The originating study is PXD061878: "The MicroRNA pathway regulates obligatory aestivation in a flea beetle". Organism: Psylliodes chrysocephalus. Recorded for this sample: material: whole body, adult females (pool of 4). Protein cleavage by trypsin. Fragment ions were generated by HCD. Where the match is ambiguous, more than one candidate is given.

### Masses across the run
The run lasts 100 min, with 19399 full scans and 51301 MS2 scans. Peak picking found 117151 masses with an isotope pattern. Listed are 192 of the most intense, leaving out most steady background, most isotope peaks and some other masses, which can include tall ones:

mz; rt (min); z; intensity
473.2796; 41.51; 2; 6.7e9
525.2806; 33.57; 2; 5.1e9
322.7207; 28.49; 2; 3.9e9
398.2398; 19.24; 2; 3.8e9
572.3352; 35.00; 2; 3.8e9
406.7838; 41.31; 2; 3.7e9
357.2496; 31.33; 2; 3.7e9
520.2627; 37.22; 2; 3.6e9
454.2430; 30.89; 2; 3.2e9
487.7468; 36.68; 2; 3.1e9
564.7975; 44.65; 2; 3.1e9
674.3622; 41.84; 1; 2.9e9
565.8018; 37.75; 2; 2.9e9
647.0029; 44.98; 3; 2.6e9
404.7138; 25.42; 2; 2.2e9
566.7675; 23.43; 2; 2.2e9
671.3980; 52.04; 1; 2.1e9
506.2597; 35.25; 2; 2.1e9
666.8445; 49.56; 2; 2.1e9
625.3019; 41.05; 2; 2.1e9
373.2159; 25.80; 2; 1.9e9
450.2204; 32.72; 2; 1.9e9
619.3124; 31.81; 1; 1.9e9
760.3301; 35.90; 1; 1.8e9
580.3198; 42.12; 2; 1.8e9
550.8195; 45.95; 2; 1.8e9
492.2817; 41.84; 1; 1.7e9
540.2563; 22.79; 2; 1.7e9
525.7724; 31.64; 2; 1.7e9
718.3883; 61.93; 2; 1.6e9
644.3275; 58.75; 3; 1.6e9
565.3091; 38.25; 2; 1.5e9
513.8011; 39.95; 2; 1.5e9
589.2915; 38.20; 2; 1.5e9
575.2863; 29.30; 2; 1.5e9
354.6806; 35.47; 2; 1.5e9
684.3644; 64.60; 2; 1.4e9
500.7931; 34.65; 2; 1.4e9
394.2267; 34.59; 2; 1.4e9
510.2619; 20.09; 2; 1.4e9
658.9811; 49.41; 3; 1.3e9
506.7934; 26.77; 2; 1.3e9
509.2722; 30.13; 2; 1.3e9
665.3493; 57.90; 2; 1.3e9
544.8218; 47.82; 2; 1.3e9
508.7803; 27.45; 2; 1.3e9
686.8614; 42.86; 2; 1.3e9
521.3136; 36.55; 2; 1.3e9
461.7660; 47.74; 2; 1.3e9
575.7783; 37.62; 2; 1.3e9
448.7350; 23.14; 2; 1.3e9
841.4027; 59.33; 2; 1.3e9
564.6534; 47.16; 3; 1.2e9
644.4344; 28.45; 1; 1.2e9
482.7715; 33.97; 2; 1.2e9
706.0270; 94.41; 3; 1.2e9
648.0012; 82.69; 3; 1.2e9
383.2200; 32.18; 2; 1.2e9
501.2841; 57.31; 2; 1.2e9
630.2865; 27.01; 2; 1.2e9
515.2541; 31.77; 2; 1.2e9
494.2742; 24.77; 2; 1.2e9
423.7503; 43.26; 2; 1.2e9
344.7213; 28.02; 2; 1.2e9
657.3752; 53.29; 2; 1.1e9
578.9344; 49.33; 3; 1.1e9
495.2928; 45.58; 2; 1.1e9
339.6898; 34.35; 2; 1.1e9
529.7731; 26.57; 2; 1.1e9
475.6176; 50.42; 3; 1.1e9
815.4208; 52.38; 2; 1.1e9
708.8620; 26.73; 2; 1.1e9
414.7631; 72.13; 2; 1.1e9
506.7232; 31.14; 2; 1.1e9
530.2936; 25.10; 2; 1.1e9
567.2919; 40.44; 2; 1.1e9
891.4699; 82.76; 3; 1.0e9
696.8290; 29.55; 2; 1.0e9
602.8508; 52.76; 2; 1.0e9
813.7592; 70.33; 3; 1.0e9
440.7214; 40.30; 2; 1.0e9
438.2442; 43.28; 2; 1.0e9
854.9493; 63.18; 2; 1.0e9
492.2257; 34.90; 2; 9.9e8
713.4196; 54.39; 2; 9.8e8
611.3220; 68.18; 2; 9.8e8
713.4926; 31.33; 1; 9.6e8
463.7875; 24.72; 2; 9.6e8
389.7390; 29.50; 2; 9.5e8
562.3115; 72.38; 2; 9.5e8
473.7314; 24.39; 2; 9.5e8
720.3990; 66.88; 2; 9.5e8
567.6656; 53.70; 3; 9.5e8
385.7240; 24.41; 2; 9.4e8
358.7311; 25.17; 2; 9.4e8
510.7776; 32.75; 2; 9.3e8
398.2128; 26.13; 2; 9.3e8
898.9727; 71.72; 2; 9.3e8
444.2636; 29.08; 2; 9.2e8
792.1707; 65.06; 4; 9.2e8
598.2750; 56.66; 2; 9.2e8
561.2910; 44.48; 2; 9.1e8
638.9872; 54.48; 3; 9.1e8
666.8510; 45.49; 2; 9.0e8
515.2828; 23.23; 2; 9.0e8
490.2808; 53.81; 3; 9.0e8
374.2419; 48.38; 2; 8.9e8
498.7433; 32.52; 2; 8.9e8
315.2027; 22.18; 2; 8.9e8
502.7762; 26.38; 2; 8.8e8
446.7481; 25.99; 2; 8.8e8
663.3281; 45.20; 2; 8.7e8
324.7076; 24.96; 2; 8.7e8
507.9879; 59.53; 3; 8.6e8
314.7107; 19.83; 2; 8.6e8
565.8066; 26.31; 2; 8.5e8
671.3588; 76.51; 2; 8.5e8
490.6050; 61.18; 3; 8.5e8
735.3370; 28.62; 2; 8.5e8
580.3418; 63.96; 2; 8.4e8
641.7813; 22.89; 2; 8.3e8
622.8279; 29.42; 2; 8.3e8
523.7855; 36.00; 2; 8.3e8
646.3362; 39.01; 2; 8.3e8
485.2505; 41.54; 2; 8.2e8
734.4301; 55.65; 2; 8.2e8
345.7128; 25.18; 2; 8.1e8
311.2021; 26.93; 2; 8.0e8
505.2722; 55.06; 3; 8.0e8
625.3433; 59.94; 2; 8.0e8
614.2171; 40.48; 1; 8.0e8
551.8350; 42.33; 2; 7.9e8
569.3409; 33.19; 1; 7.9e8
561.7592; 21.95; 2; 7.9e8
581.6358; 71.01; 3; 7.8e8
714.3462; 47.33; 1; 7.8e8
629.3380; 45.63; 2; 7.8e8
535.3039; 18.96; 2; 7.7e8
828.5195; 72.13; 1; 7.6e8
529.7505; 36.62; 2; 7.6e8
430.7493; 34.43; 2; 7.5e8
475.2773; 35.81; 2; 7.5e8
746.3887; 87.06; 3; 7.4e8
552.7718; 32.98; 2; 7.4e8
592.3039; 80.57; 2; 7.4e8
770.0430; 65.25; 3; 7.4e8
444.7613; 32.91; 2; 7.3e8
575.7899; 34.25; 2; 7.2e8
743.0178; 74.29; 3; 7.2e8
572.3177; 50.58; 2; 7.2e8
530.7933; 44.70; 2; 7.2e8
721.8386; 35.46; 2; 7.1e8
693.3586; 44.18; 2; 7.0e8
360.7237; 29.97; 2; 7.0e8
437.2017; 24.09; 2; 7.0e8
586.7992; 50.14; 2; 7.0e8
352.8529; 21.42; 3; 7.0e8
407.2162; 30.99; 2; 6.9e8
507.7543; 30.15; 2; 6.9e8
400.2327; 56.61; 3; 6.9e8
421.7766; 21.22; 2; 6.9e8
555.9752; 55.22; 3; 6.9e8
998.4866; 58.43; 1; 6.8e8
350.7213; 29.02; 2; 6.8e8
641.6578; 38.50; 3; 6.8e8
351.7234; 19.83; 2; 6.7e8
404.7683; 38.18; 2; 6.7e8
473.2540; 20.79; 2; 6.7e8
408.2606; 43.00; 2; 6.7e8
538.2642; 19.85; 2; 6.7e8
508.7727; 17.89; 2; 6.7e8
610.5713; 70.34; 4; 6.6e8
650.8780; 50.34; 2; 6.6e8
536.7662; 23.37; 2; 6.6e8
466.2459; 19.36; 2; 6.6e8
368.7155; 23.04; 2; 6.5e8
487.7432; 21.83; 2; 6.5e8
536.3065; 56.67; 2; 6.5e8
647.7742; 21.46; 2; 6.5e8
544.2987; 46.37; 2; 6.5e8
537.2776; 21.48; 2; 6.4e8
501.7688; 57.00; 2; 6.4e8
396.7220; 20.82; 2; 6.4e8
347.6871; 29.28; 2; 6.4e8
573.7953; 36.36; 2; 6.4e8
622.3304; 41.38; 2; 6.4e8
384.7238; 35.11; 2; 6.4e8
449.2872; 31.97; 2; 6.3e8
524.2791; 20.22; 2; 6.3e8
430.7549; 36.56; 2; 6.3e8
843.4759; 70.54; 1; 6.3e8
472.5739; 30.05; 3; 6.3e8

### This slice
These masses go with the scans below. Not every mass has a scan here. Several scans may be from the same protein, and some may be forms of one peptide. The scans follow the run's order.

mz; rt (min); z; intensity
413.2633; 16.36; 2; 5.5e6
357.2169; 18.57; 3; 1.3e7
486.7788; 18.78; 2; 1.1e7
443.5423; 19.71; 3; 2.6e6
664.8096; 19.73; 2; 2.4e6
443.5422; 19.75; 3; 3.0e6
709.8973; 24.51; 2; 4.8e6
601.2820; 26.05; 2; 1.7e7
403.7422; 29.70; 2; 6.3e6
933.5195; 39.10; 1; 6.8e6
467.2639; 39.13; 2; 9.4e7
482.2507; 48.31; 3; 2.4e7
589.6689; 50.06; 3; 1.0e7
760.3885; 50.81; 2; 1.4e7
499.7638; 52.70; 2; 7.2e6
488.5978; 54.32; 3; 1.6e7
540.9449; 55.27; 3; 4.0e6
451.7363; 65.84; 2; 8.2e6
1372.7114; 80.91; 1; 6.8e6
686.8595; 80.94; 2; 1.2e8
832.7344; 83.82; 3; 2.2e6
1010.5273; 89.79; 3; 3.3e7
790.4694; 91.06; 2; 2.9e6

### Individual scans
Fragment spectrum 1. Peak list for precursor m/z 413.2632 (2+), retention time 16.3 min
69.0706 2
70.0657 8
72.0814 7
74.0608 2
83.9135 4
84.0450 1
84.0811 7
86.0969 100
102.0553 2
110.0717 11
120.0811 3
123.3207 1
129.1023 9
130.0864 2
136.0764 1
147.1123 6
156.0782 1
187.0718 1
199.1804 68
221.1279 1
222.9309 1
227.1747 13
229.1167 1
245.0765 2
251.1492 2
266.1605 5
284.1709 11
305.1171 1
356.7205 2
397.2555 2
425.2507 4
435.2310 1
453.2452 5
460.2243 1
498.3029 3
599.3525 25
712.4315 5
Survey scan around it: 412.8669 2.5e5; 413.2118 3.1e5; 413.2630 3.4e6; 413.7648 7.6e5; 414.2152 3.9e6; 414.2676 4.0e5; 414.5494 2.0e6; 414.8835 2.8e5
Likeliest peptide: IITTLHK
Chance of being right: 99%
Matched peaks:
m/z 147.1123: y1
m/z 284.1709: y2
m/z 397.2555: y3
m/z 498.3029: y4
m/z 599.3525: y5
m/z 712.4315: y6
m/z 356.7205: y6++
m/z 227.1747: b2
m/z 129.1023: y1-H2O
m/z 130.0864: y1-NH3
m/z 266.1605: y2-H2O
m/z 199.1804: a2
m/z 251.1492: int(LH)
m/z 453.2452: int(TTLH)
m/z 74.0608: T immonium
m/z 84.0811: K-NH3 immonium
m/z 86.0969: L/I immonium
m/z 110.0717: H immonium

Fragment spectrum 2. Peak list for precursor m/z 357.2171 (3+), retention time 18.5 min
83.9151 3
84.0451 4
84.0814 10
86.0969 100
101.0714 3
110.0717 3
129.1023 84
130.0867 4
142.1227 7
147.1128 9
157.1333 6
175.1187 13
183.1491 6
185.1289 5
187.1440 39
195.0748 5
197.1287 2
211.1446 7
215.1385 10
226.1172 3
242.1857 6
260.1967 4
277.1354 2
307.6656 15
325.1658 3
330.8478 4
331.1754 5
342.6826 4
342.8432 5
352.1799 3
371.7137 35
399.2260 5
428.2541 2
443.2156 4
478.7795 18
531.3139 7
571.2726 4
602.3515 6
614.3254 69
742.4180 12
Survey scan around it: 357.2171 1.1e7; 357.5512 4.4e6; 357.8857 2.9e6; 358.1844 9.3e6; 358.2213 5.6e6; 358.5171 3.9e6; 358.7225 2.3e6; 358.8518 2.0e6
Likeliest peptide: ITIKPQVDR
Chance of being right: 99%
Matched peaks:
m/z 175.1187: y1
m/z 614.3254: y5
m/z 307.6656: y5++
m/z 742.4180: y6
m/z 371.7137: y6++
m/z 428.2541: y7++
m/z 478.7795: y8++
m/z 215.1385: b2
m/z 197.1287: b2-H2O
m/z 187.1440: a2
m/z 226.1172: int(PQ)
m/z 242.1857: int(IK)
m/z 84.0451: Q-NH3 immonium
m/z 84.0814: K-NH3 immonium
m/z 86.0969: L/I immonium
m/z 101.0714: Q immonium

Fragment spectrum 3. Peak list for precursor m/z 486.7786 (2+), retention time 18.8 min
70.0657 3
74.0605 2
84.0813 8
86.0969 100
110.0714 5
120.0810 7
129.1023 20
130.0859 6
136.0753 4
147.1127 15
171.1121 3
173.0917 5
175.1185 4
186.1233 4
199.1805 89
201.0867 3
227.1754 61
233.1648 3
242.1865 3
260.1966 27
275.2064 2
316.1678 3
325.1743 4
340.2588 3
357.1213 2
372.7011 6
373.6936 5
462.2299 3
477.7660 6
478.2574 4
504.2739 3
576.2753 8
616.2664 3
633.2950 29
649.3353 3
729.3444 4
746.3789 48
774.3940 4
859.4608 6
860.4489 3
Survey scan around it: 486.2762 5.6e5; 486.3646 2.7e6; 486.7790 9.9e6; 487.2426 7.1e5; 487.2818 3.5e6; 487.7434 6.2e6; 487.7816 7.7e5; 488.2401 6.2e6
Likeliest peptide: ILLGNNNSK
Chance of being right: 99%
Matched peaks:
m/z 147.1127: y1
m/z 462.2299: y4
m/z 576.2753: y5
m/z 633.2950: y6
m/z 746.3789: y7
m/z 373.6936: y7++
m/z 859.4608: y8
m/z 227.1754: b2
m/z 340.2588: b3
m/z 129.1023: y1-H2O
m/z 130.0859: y1-NH3
m/z 616.2664: y6-NH3
m/z 199.1805: a2
m/z 171.1121: int(LG)
m/z 84.0813: K-NH3 immonium
m/z 86.0969: L/I immonium

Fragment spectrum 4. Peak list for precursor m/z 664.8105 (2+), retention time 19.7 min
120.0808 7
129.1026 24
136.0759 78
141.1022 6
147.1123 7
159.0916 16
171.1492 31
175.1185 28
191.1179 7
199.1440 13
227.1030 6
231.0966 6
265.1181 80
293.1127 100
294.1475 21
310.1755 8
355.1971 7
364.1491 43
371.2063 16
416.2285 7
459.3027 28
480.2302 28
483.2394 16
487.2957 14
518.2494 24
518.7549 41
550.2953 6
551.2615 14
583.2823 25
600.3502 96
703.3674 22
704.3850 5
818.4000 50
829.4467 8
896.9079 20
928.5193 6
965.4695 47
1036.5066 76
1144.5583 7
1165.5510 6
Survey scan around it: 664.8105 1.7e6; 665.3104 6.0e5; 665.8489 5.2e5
Likeliest peptide: YEAFDEDGKVR
Chance of being right: 99%
Matched peaks:
m/z 175.1185: y1
m/z 459.3027: y4
m/z 703.3674: y6
m/z 818.4000: y7
m/z 965.4695: y8
m/z 483.2394: y8++
m/z 1036.5066: y9
m/z 518.7549: y9++
m/z 1165.5510: y10
m/z 583.2823: y10++
m/z 293.1127: b2
m/z 364.1491: b3
m/z 265.1181: a2
m/z 120.0808: F immonium
m/z 136.0759: Y immonium

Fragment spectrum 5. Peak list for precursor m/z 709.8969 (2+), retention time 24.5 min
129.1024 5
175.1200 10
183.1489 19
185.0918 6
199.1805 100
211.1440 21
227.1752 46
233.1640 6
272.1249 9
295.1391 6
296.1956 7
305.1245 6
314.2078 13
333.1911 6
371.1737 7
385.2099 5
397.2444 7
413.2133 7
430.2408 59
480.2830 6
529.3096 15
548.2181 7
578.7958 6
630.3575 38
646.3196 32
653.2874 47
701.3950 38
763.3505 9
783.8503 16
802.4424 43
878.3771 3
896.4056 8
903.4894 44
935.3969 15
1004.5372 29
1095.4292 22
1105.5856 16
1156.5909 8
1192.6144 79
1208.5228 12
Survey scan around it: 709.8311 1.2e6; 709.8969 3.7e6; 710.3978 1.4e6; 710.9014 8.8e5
Likeliest peptide: IISTTTTATVPASR
Chance of being right: 99%
Matched peaks:
m/z 175.1200: y1
m/z 333.1911: y3
m/z 430.2408: y4
m/z 529.3096: y5
m/z 630.3575: y6
m/z 701.3950: y7
m/z 802.4424: y8
m/z 903.4894: y9
m/z 1004.5372: y10
m/z 1105.5856: y11
m/z 1192.6144: y12
m/z 227.1752: b2
m/z 314.2078: b3
m/z 413.2133: y4-NH3
m/z 296.1956: b3-H2O
m/z 397.2444: b4-H2O
m/z 199.1805: a2

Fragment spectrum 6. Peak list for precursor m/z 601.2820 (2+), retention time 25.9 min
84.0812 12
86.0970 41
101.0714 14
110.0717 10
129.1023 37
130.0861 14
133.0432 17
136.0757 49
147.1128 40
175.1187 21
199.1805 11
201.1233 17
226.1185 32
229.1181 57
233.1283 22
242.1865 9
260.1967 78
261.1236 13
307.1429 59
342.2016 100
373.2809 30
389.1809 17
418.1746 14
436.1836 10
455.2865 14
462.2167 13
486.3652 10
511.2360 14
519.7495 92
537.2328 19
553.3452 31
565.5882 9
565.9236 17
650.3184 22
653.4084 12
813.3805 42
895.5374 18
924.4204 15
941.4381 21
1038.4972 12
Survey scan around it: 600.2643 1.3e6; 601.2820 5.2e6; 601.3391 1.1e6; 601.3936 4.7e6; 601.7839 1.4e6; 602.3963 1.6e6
Likeliest peptide: YPQYLTEC[Carbamidomethyl]K
Chance of being right: 99%
Matched peaks:
m/z 147.1128: y1
m/z 307.1429: y2
m/z 436.1836: y3
m/z 537.2328: y4
m/z 650.3184: y5
m/z 813.3805: y6
m/z 941.4381: y7
m/z 1038.4972: y8
m/z 519.7495: y8++
m/z 261.1236: b2
m/z 389.1809: b3
m/z 129.1023: y1-H2O
m/z 130.0861: y1-NH3
m/z 418.1746: y3-H2O
m/z 924.4204: y7-NH3
m/z 462.2167: y7-H2O++
m/z 511.2360: y8-NH3++
m/z 233.1283: a2
m/z 226.1185: int(PQ)
m/z 84.0812: K-NH3 immonium
m/z 86.0970: L/I immonium
m/z 101.0714: Q immonium
m/z 133.0432: C(cam) immonium
m/z 136.0757: Y immonium

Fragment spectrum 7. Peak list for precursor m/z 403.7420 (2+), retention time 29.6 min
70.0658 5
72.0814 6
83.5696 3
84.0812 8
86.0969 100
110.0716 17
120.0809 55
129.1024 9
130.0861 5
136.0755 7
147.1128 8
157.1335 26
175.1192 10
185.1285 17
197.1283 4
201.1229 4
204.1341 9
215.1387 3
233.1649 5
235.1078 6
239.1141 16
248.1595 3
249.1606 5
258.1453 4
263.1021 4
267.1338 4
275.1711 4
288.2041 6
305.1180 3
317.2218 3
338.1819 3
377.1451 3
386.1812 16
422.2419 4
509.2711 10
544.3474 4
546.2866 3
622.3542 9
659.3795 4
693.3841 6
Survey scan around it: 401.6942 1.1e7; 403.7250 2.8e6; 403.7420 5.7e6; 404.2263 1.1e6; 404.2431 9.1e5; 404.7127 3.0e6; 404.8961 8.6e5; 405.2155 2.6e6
Likeliest peptide: LAISFQK
Chance of being right: 99%
Matched peaks:
m/z 147.1128: y1
m/z 275.1711: y2
m/z 422.2419: y3
m/z 509.2711: y4
m/z 622.3542: y5
m/z 185.1285: b2
m/z 129.1024: y1-H2O
m/z 130.0861: y1-NH3
m/z 258.1453: y2-NH3
m/z 157.1335: a2
m/z 201.1229: int(IS)
m/z 235.1078: int(SF)
m/z 84.0812: K-NH3 immonium
m/z 86.0969: L/I immonium
m/z 120.0809: F immonium

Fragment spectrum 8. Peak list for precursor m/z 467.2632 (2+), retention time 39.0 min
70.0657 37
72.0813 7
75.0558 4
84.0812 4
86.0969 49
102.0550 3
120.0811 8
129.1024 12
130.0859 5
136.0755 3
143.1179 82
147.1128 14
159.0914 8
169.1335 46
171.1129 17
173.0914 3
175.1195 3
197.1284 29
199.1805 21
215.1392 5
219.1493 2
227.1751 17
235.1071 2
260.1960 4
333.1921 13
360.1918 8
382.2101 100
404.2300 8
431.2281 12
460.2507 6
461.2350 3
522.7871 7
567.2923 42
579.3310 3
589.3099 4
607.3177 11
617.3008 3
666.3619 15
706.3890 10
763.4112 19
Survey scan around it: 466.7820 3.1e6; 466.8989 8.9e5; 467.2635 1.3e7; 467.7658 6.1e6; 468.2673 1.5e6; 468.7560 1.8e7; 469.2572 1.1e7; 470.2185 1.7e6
Likeliest peptide: GIPVYAWK
Chance of being right: 99%
Matched peaks:
m/z 147.1128: y1
m/z 333.1921: y2
m/z 404.2300: y3
m/z 567.2923: y4
m/z 666.3619: y5
m/z 763.4112: y6
m/z 382.2101: y6++
m/z 171.1129: b2
m/z 129.1024: y1-H2O
m/z 130.0859: y1-NH3
m/z 143.1179: a2
m/z 169.1335: int(PV-CO)
m/z 197.1284: int(PV)
m/z 235.1071: int(YA)
m/z 360.1918: int(PVY)
m/z 431.2281: int(PVYA)
m/z 70.0657: P immonium
m/z 72.0813: V immonium
m/z 84.0812: K-NH3 immonium
m/z 86.0969: L/I immonium
m/z 136.0755: Y immonium
m/z 159.0914: W immonium

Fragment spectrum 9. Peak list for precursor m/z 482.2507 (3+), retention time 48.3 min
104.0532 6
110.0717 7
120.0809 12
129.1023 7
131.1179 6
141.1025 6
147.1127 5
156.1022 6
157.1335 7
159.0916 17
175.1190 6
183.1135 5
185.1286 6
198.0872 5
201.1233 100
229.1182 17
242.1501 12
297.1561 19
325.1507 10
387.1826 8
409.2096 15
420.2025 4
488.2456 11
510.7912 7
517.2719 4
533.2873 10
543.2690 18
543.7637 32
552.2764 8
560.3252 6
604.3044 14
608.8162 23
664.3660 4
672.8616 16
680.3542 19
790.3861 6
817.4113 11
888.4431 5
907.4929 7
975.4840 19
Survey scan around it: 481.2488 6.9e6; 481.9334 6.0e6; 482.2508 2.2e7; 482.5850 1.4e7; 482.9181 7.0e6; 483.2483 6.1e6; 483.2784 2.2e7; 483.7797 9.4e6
Likeliest peptide: DIIQSAHFLNMR
Chance of being right: 99%
Matched peaks:
m/z 175.1190: y1
m/z 420.2025: y3
m/z 533.2873: y4
m/z 680.3542: y5
m/z 817.4113: y6
m/z 409.2096: y6++
m/z 888.4431: y7
m/z 975.4840: y8
m/z 488.2456: y8++
m/z 552.2764: y9++
m/z 608.8162: y10++
m/z 229.1182: b2
m/z 543.2690: y9-H2O++
m/z 543.7637: y9-NH3++
m/z 201.1233: a2
m/z 242.1501: int(IQ)
m/z 104.0532: M immonium
m/z 110.0717: H immonium
m/z 120.0809: F immonium

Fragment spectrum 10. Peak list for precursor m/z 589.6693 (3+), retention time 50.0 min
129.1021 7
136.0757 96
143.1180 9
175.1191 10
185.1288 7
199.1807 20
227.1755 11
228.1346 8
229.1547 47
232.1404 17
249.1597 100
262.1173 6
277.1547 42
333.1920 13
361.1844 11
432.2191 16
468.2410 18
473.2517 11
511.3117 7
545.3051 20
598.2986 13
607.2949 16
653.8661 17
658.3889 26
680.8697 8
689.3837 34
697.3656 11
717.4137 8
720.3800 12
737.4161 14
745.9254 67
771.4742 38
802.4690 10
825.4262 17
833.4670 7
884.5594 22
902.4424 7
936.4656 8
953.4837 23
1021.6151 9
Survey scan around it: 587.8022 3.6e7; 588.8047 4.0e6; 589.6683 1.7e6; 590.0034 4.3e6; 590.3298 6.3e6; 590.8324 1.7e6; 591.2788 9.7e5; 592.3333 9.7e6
Likeliest peptide: YLLANGNHIIILAEGR
Chance of being right: 99%
Matched peaks:
m/z 175.1191: y1
m/z 232.1404: y2
m/z 361.1844: y3
m/z 432.2191: y4
m/z 545.3051: y5
m/z 658.3889: y6
m/z 771.4742: y7
m/z 884.5594: y8
m/z 1021.6151: y9
m/z 511.3117: y9++
m/z 653.8661: y12++
m/z 689.3837: y13++
m/z 745.9254: y14++
m/z 802.4690: y15++
m/z 277.1547: b2
m/z 680.8697: y13-NH3++
m/z 737.4161: y14-NH3++
m/z 249.1597: a2
m/z 185.1288: int(LA)
m/z 199.1807: int(LL-CO)
m/z 227.1755: int(LL)
m/z 136.0757: Y immonium

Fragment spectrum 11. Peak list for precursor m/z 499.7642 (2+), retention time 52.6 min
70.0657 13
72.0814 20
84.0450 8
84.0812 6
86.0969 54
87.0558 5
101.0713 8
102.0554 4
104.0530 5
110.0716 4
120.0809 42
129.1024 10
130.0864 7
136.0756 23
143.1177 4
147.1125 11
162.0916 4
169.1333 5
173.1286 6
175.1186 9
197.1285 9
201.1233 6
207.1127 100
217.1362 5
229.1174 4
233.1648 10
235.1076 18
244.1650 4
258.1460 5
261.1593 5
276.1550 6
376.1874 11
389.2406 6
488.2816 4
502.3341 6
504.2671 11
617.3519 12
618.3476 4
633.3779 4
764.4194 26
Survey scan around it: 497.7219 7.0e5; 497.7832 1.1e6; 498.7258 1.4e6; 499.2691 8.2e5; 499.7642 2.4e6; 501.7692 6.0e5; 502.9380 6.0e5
Likeliest peptide: SFFIDIEK
Chance of being right: 99%
Matched peaks:
m/z 147.1125: y1
m/z 276.1550: y2
m/z 389.2406: y3
m/z 504.2671: y4
m/z 617.3519: y5
m/z 764.4194: y6
m/z 235.1076: b2
m/z 129.1024: y1-H2O
m/z 130.0864: y1-NH3
m/z 258.1460: y2-H2O
m/z 207.1127: a2
m/z 201.1233: int(ID-CO)
m/z 229.1174: int(ID)
m/z 233.1648: int(FI-CO)
m/z 261.1593: int(FI)
m/z 376.1874: int(FID)
m/z 84.0450: E-H2O immonium
m/z 84.0812: K-NH3 immonium
m/z 86.0969: L/I immonium
m/z 102.0554: E immonium
m/z 120.0809: F immonium

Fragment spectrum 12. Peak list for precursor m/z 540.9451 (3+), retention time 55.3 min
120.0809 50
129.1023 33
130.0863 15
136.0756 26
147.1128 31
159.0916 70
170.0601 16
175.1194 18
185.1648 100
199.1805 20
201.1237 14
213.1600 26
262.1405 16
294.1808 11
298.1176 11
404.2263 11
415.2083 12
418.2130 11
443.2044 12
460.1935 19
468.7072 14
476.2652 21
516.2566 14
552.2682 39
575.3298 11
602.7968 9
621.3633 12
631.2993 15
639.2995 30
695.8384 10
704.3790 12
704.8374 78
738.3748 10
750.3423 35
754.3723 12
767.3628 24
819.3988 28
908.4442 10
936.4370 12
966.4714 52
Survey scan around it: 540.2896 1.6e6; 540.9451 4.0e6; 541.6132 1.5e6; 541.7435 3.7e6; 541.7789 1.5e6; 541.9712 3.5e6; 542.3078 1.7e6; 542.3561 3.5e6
Likeliest peptide: LVFGTHFDEVGMLR
Chance of being right: 99%
Matched peaks:
m/z 175.1194: y1
m/z 476.2652: y4
m/z 575.3298: y5
m/z 704.3790: y6
m/z 819.3988: y7
m/z 966.4714: y8
m/z 552.2682: y9++
m/z 602.7968: y10++
m/z 631.2993: y11++
m/z 704.8374: y12++
m/z 754.3723: y13++
m/z 213.1600: b2
m/z 695.8384: y12-H2O++
m/z 185.1648: a2
m/z 443.2044: int(FGTH)
m/z 120.0809: F immonium

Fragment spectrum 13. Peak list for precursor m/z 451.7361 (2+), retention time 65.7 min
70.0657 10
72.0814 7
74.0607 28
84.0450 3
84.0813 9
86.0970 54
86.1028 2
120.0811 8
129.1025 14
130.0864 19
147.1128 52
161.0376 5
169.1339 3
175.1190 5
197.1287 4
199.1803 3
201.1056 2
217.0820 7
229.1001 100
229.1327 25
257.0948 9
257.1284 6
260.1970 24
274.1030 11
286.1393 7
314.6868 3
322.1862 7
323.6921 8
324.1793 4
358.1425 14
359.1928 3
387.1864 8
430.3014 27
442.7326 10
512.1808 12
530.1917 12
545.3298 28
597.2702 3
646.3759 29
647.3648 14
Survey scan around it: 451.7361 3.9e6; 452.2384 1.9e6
Likeliest peptide: C[Pyro-carbamidomethyl]LTDGLIK
Chance of being right: 75%
Matched peaks:
m/z 147.1128: y1
m/z 260.1970: y2
m/z 430.3014: y4
m/z 545.3298: y5
m/z 646.3759: y6
m/z 323.6921: y6++
m/z 257.0948: b2
m/z 358.1425: b3
m/z 530.1917: b5
m/z 129.1025: y1-H2O
m/z 130.0864: y1-NH3
m/z 314.6868: y6-H2O++
m/z 512.1808: b5-H2O
m/z 229.1001: a2
m/z 442.7326: precursor-H2O++
m/z 217.0820: int(TD)
m/z 274.1030: int(TDG)
m/z 286.1393: int(DGL)
m/z 387.1864: int(LTDG)
m/z 74.0607: T immonium
m/z 84.0813: K-NH3 immonium
m/z 86.0970: L/I immonium

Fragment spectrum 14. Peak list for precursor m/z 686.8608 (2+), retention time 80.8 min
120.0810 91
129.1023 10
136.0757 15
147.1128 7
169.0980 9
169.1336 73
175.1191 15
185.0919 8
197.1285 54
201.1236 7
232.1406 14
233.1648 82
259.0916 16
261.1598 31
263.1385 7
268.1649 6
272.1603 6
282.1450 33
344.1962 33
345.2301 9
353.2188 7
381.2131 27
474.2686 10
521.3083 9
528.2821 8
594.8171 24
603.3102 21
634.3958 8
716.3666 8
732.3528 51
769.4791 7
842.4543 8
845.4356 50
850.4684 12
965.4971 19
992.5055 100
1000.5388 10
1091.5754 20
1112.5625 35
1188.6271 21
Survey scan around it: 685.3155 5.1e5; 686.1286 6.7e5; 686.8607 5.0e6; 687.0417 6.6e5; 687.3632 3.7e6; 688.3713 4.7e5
Likeliest peptide: [Acetyl]-AAPVFIEEELGR
Chance of being right: 99%
Matched peaks:
m/z 175.1191: y1
m/z 232.1406: y2
m/z 474.2686: y4
m/z 603.3102: y5
m/z 732.3528: y6
m/z 845.4356: y7
m/z 992.5055: y8
m/z 1091.5754: y9
m/z 1188.6271: y10
m/z 594.8171: y10++
m/z 185.0919: b2
m/z 282.1450: b3
m/z 381.2131: b4
m/z 528.2821: b5
m/z 353.2188: a4
m/z 169.0980: int(AP)
m/z 169.1336: int(PV-CO)
m/z 197.1285: int(PV)
m/z 233.1648: int(FI-CO)
m/z 259.0916: int(EE)
m/z 261.1598: int(FI)
m/z 268.1649: int(APV)
m/z 344.1962: int(PVF)
m/z 120.0810: F immonium

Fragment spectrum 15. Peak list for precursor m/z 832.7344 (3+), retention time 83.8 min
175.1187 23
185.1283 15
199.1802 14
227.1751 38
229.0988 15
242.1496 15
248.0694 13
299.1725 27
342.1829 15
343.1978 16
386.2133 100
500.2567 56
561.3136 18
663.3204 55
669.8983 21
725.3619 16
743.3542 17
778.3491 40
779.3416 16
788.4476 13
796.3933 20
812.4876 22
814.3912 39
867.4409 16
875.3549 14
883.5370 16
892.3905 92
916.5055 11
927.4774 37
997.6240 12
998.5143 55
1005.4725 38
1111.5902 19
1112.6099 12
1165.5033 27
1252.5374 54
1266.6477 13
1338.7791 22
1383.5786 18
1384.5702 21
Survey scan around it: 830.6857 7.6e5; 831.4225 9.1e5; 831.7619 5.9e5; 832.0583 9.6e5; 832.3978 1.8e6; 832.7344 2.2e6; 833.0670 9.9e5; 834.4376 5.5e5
Likeliest peptide: unidentified

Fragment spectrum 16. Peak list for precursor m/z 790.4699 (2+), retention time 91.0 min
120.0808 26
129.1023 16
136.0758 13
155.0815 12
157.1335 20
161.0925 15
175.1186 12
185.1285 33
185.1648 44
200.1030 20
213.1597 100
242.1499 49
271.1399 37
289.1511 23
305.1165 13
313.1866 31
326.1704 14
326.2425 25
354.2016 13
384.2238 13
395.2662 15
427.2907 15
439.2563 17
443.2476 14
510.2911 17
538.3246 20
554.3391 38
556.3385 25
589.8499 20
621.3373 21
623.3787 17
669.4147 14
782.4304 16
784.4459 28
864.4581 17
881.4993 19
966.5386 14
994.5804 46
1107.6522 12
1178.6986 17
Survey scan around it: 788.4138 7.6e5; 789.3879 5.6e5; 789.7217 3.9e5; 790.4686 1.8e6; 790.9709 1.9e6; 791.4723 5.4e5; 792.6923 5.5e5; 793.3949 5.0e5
Likeliest peptide: VLITEIDPIIALQAA
Chance of being right: 99%
Matched peaks:
m/z 161.0925: y2
m/z 289.1511: y3
m/z 213.1597: b2
m/z 326.2425: b3
m/z 427.2907: b4
m/z 556.3385: b5
m/z 669.4147: b6
m/z 784.4459: b7
m/z 881.4993: b8
m/z 994.5804: b9
m/z 1107.6522: b10
m/z 1178.6986: b11
m/z 271.1399: y3-H2O
m/z 384.2238: y4-H2O
m/z 538.3246: b5-H2O
m/z 185.1648: a2
m/z 157.1335: int(IA-CO)
m/z 185.1285: int(IA)
m/z 200.1030: int(QA)
m/z 242.1499: int(LQ)
m/z 313.1866: int(ALQ)
m/z 326.1704: int(IDP)
m/z 395.2662: int(PIIA)
m/z 439.2563: int(IDPI)

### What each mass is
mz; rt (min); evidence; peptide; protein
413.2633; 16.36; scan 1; IITTLHK; atp6
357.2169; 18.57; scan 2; ITIKPQVDR; Adenosylhomocysteinase (A0A9P0CPD8)
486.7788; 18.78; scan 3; ILLGNNNSK; atp6
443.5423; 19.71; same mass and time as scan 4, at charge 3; YEAFDEDGKVR; Uncharacterized protein (A0A9P0GBJ8)
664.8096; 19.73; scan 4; YEAFDEDGKVR; Uncharacterized protein (A0A9P0GBJ8)
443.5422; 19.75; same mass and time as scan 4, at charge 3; YEAFDEDGKVR; Uncharacterized protein (A0A9P0GBJ8)
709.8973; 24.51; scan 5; IISTTTTATVPASR; Uncharacterized protein (A0A9P0GBJ8)
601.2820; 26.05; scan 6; YPQYLTEC[Carbamidomethyl]K; Adenosylhomocysteinase (A0A9P0CPD8)
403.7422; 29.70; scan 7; LAISFQK; Nucleolar protein dao-5 (A0A9P0CT84)
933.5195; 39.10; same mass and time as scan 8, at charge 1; GIPVYAWK; Adenosylhomocysteinase (A0A9P0CPD8)
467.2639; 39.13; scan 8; GIPVYAWK; Adenosylhomocysteinase (A0A9P0CPD8)
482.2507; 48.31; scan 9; DIIQSAHFLNMR; Adenosylhomocysteinase (A0A9P0CPD8)
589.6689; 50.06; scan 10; YLLANGNHIIILAEGR; Adenosylhomocysteinase (A0A9P0CPD8)
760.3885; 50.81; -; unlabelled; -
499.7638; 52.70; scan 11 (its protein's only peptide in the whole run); SFFIDIEK; C-type lectin domain-containing protein (A0A9P0CPE6) (rests on one peptide)
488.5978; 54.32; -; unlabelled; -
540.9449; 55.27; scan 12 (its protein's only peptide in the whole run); LVFGTHFDEVGMLR; Adenylate kinase (A0A9P0CPX0) (rests on one peptide)
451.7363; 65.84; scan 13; C[Pyro-carbamidomethyl]LTDGLIK (uncertain); MICOS complex subunit MIC10 (A0A9P0GN60), if the peptide is right
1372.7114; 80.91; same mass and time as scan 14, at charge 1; [Acetyl]-AAPVFIEEELGR; MICOS complex subunit MIC10 (A0A9P0GN60)
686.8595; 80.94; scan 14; [Acetyl]-AAPVFIEEELGR; MICOS complex subunit MIC10 (A0A9P0GN60)
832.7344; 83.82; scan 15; unlabelled; -
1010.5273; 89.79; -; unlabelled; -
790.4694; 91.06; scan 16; VLITEIDPIIALQAA; Adenosylhomocysteinase (A0A9P0CPD8)

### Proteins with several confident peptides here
- Scans 1 and 3: 2 peptides of ATP synthase subunit a (atp6, A0A3G1GS46). These scans cover residues 49-55 and 59-67 of its 224 residues.
- Scans 2, 6, 8, 9, 10 and 16: 6 peptides of Adenosylhomocysteinase (PSYICH_LOCUS6316, A0A9P0CPD8). These scans cover residues 97-104, 145-153, 241-255, 282-293 and 321-345 of its 434 residues.
- Scans 4 and 5: 2 peptides of Uncharacterized protein (PSYICH_LOCUS8012, A0A9P0GBJ8). These scans cover residues 111-124 and 175-185 of its 235 residues.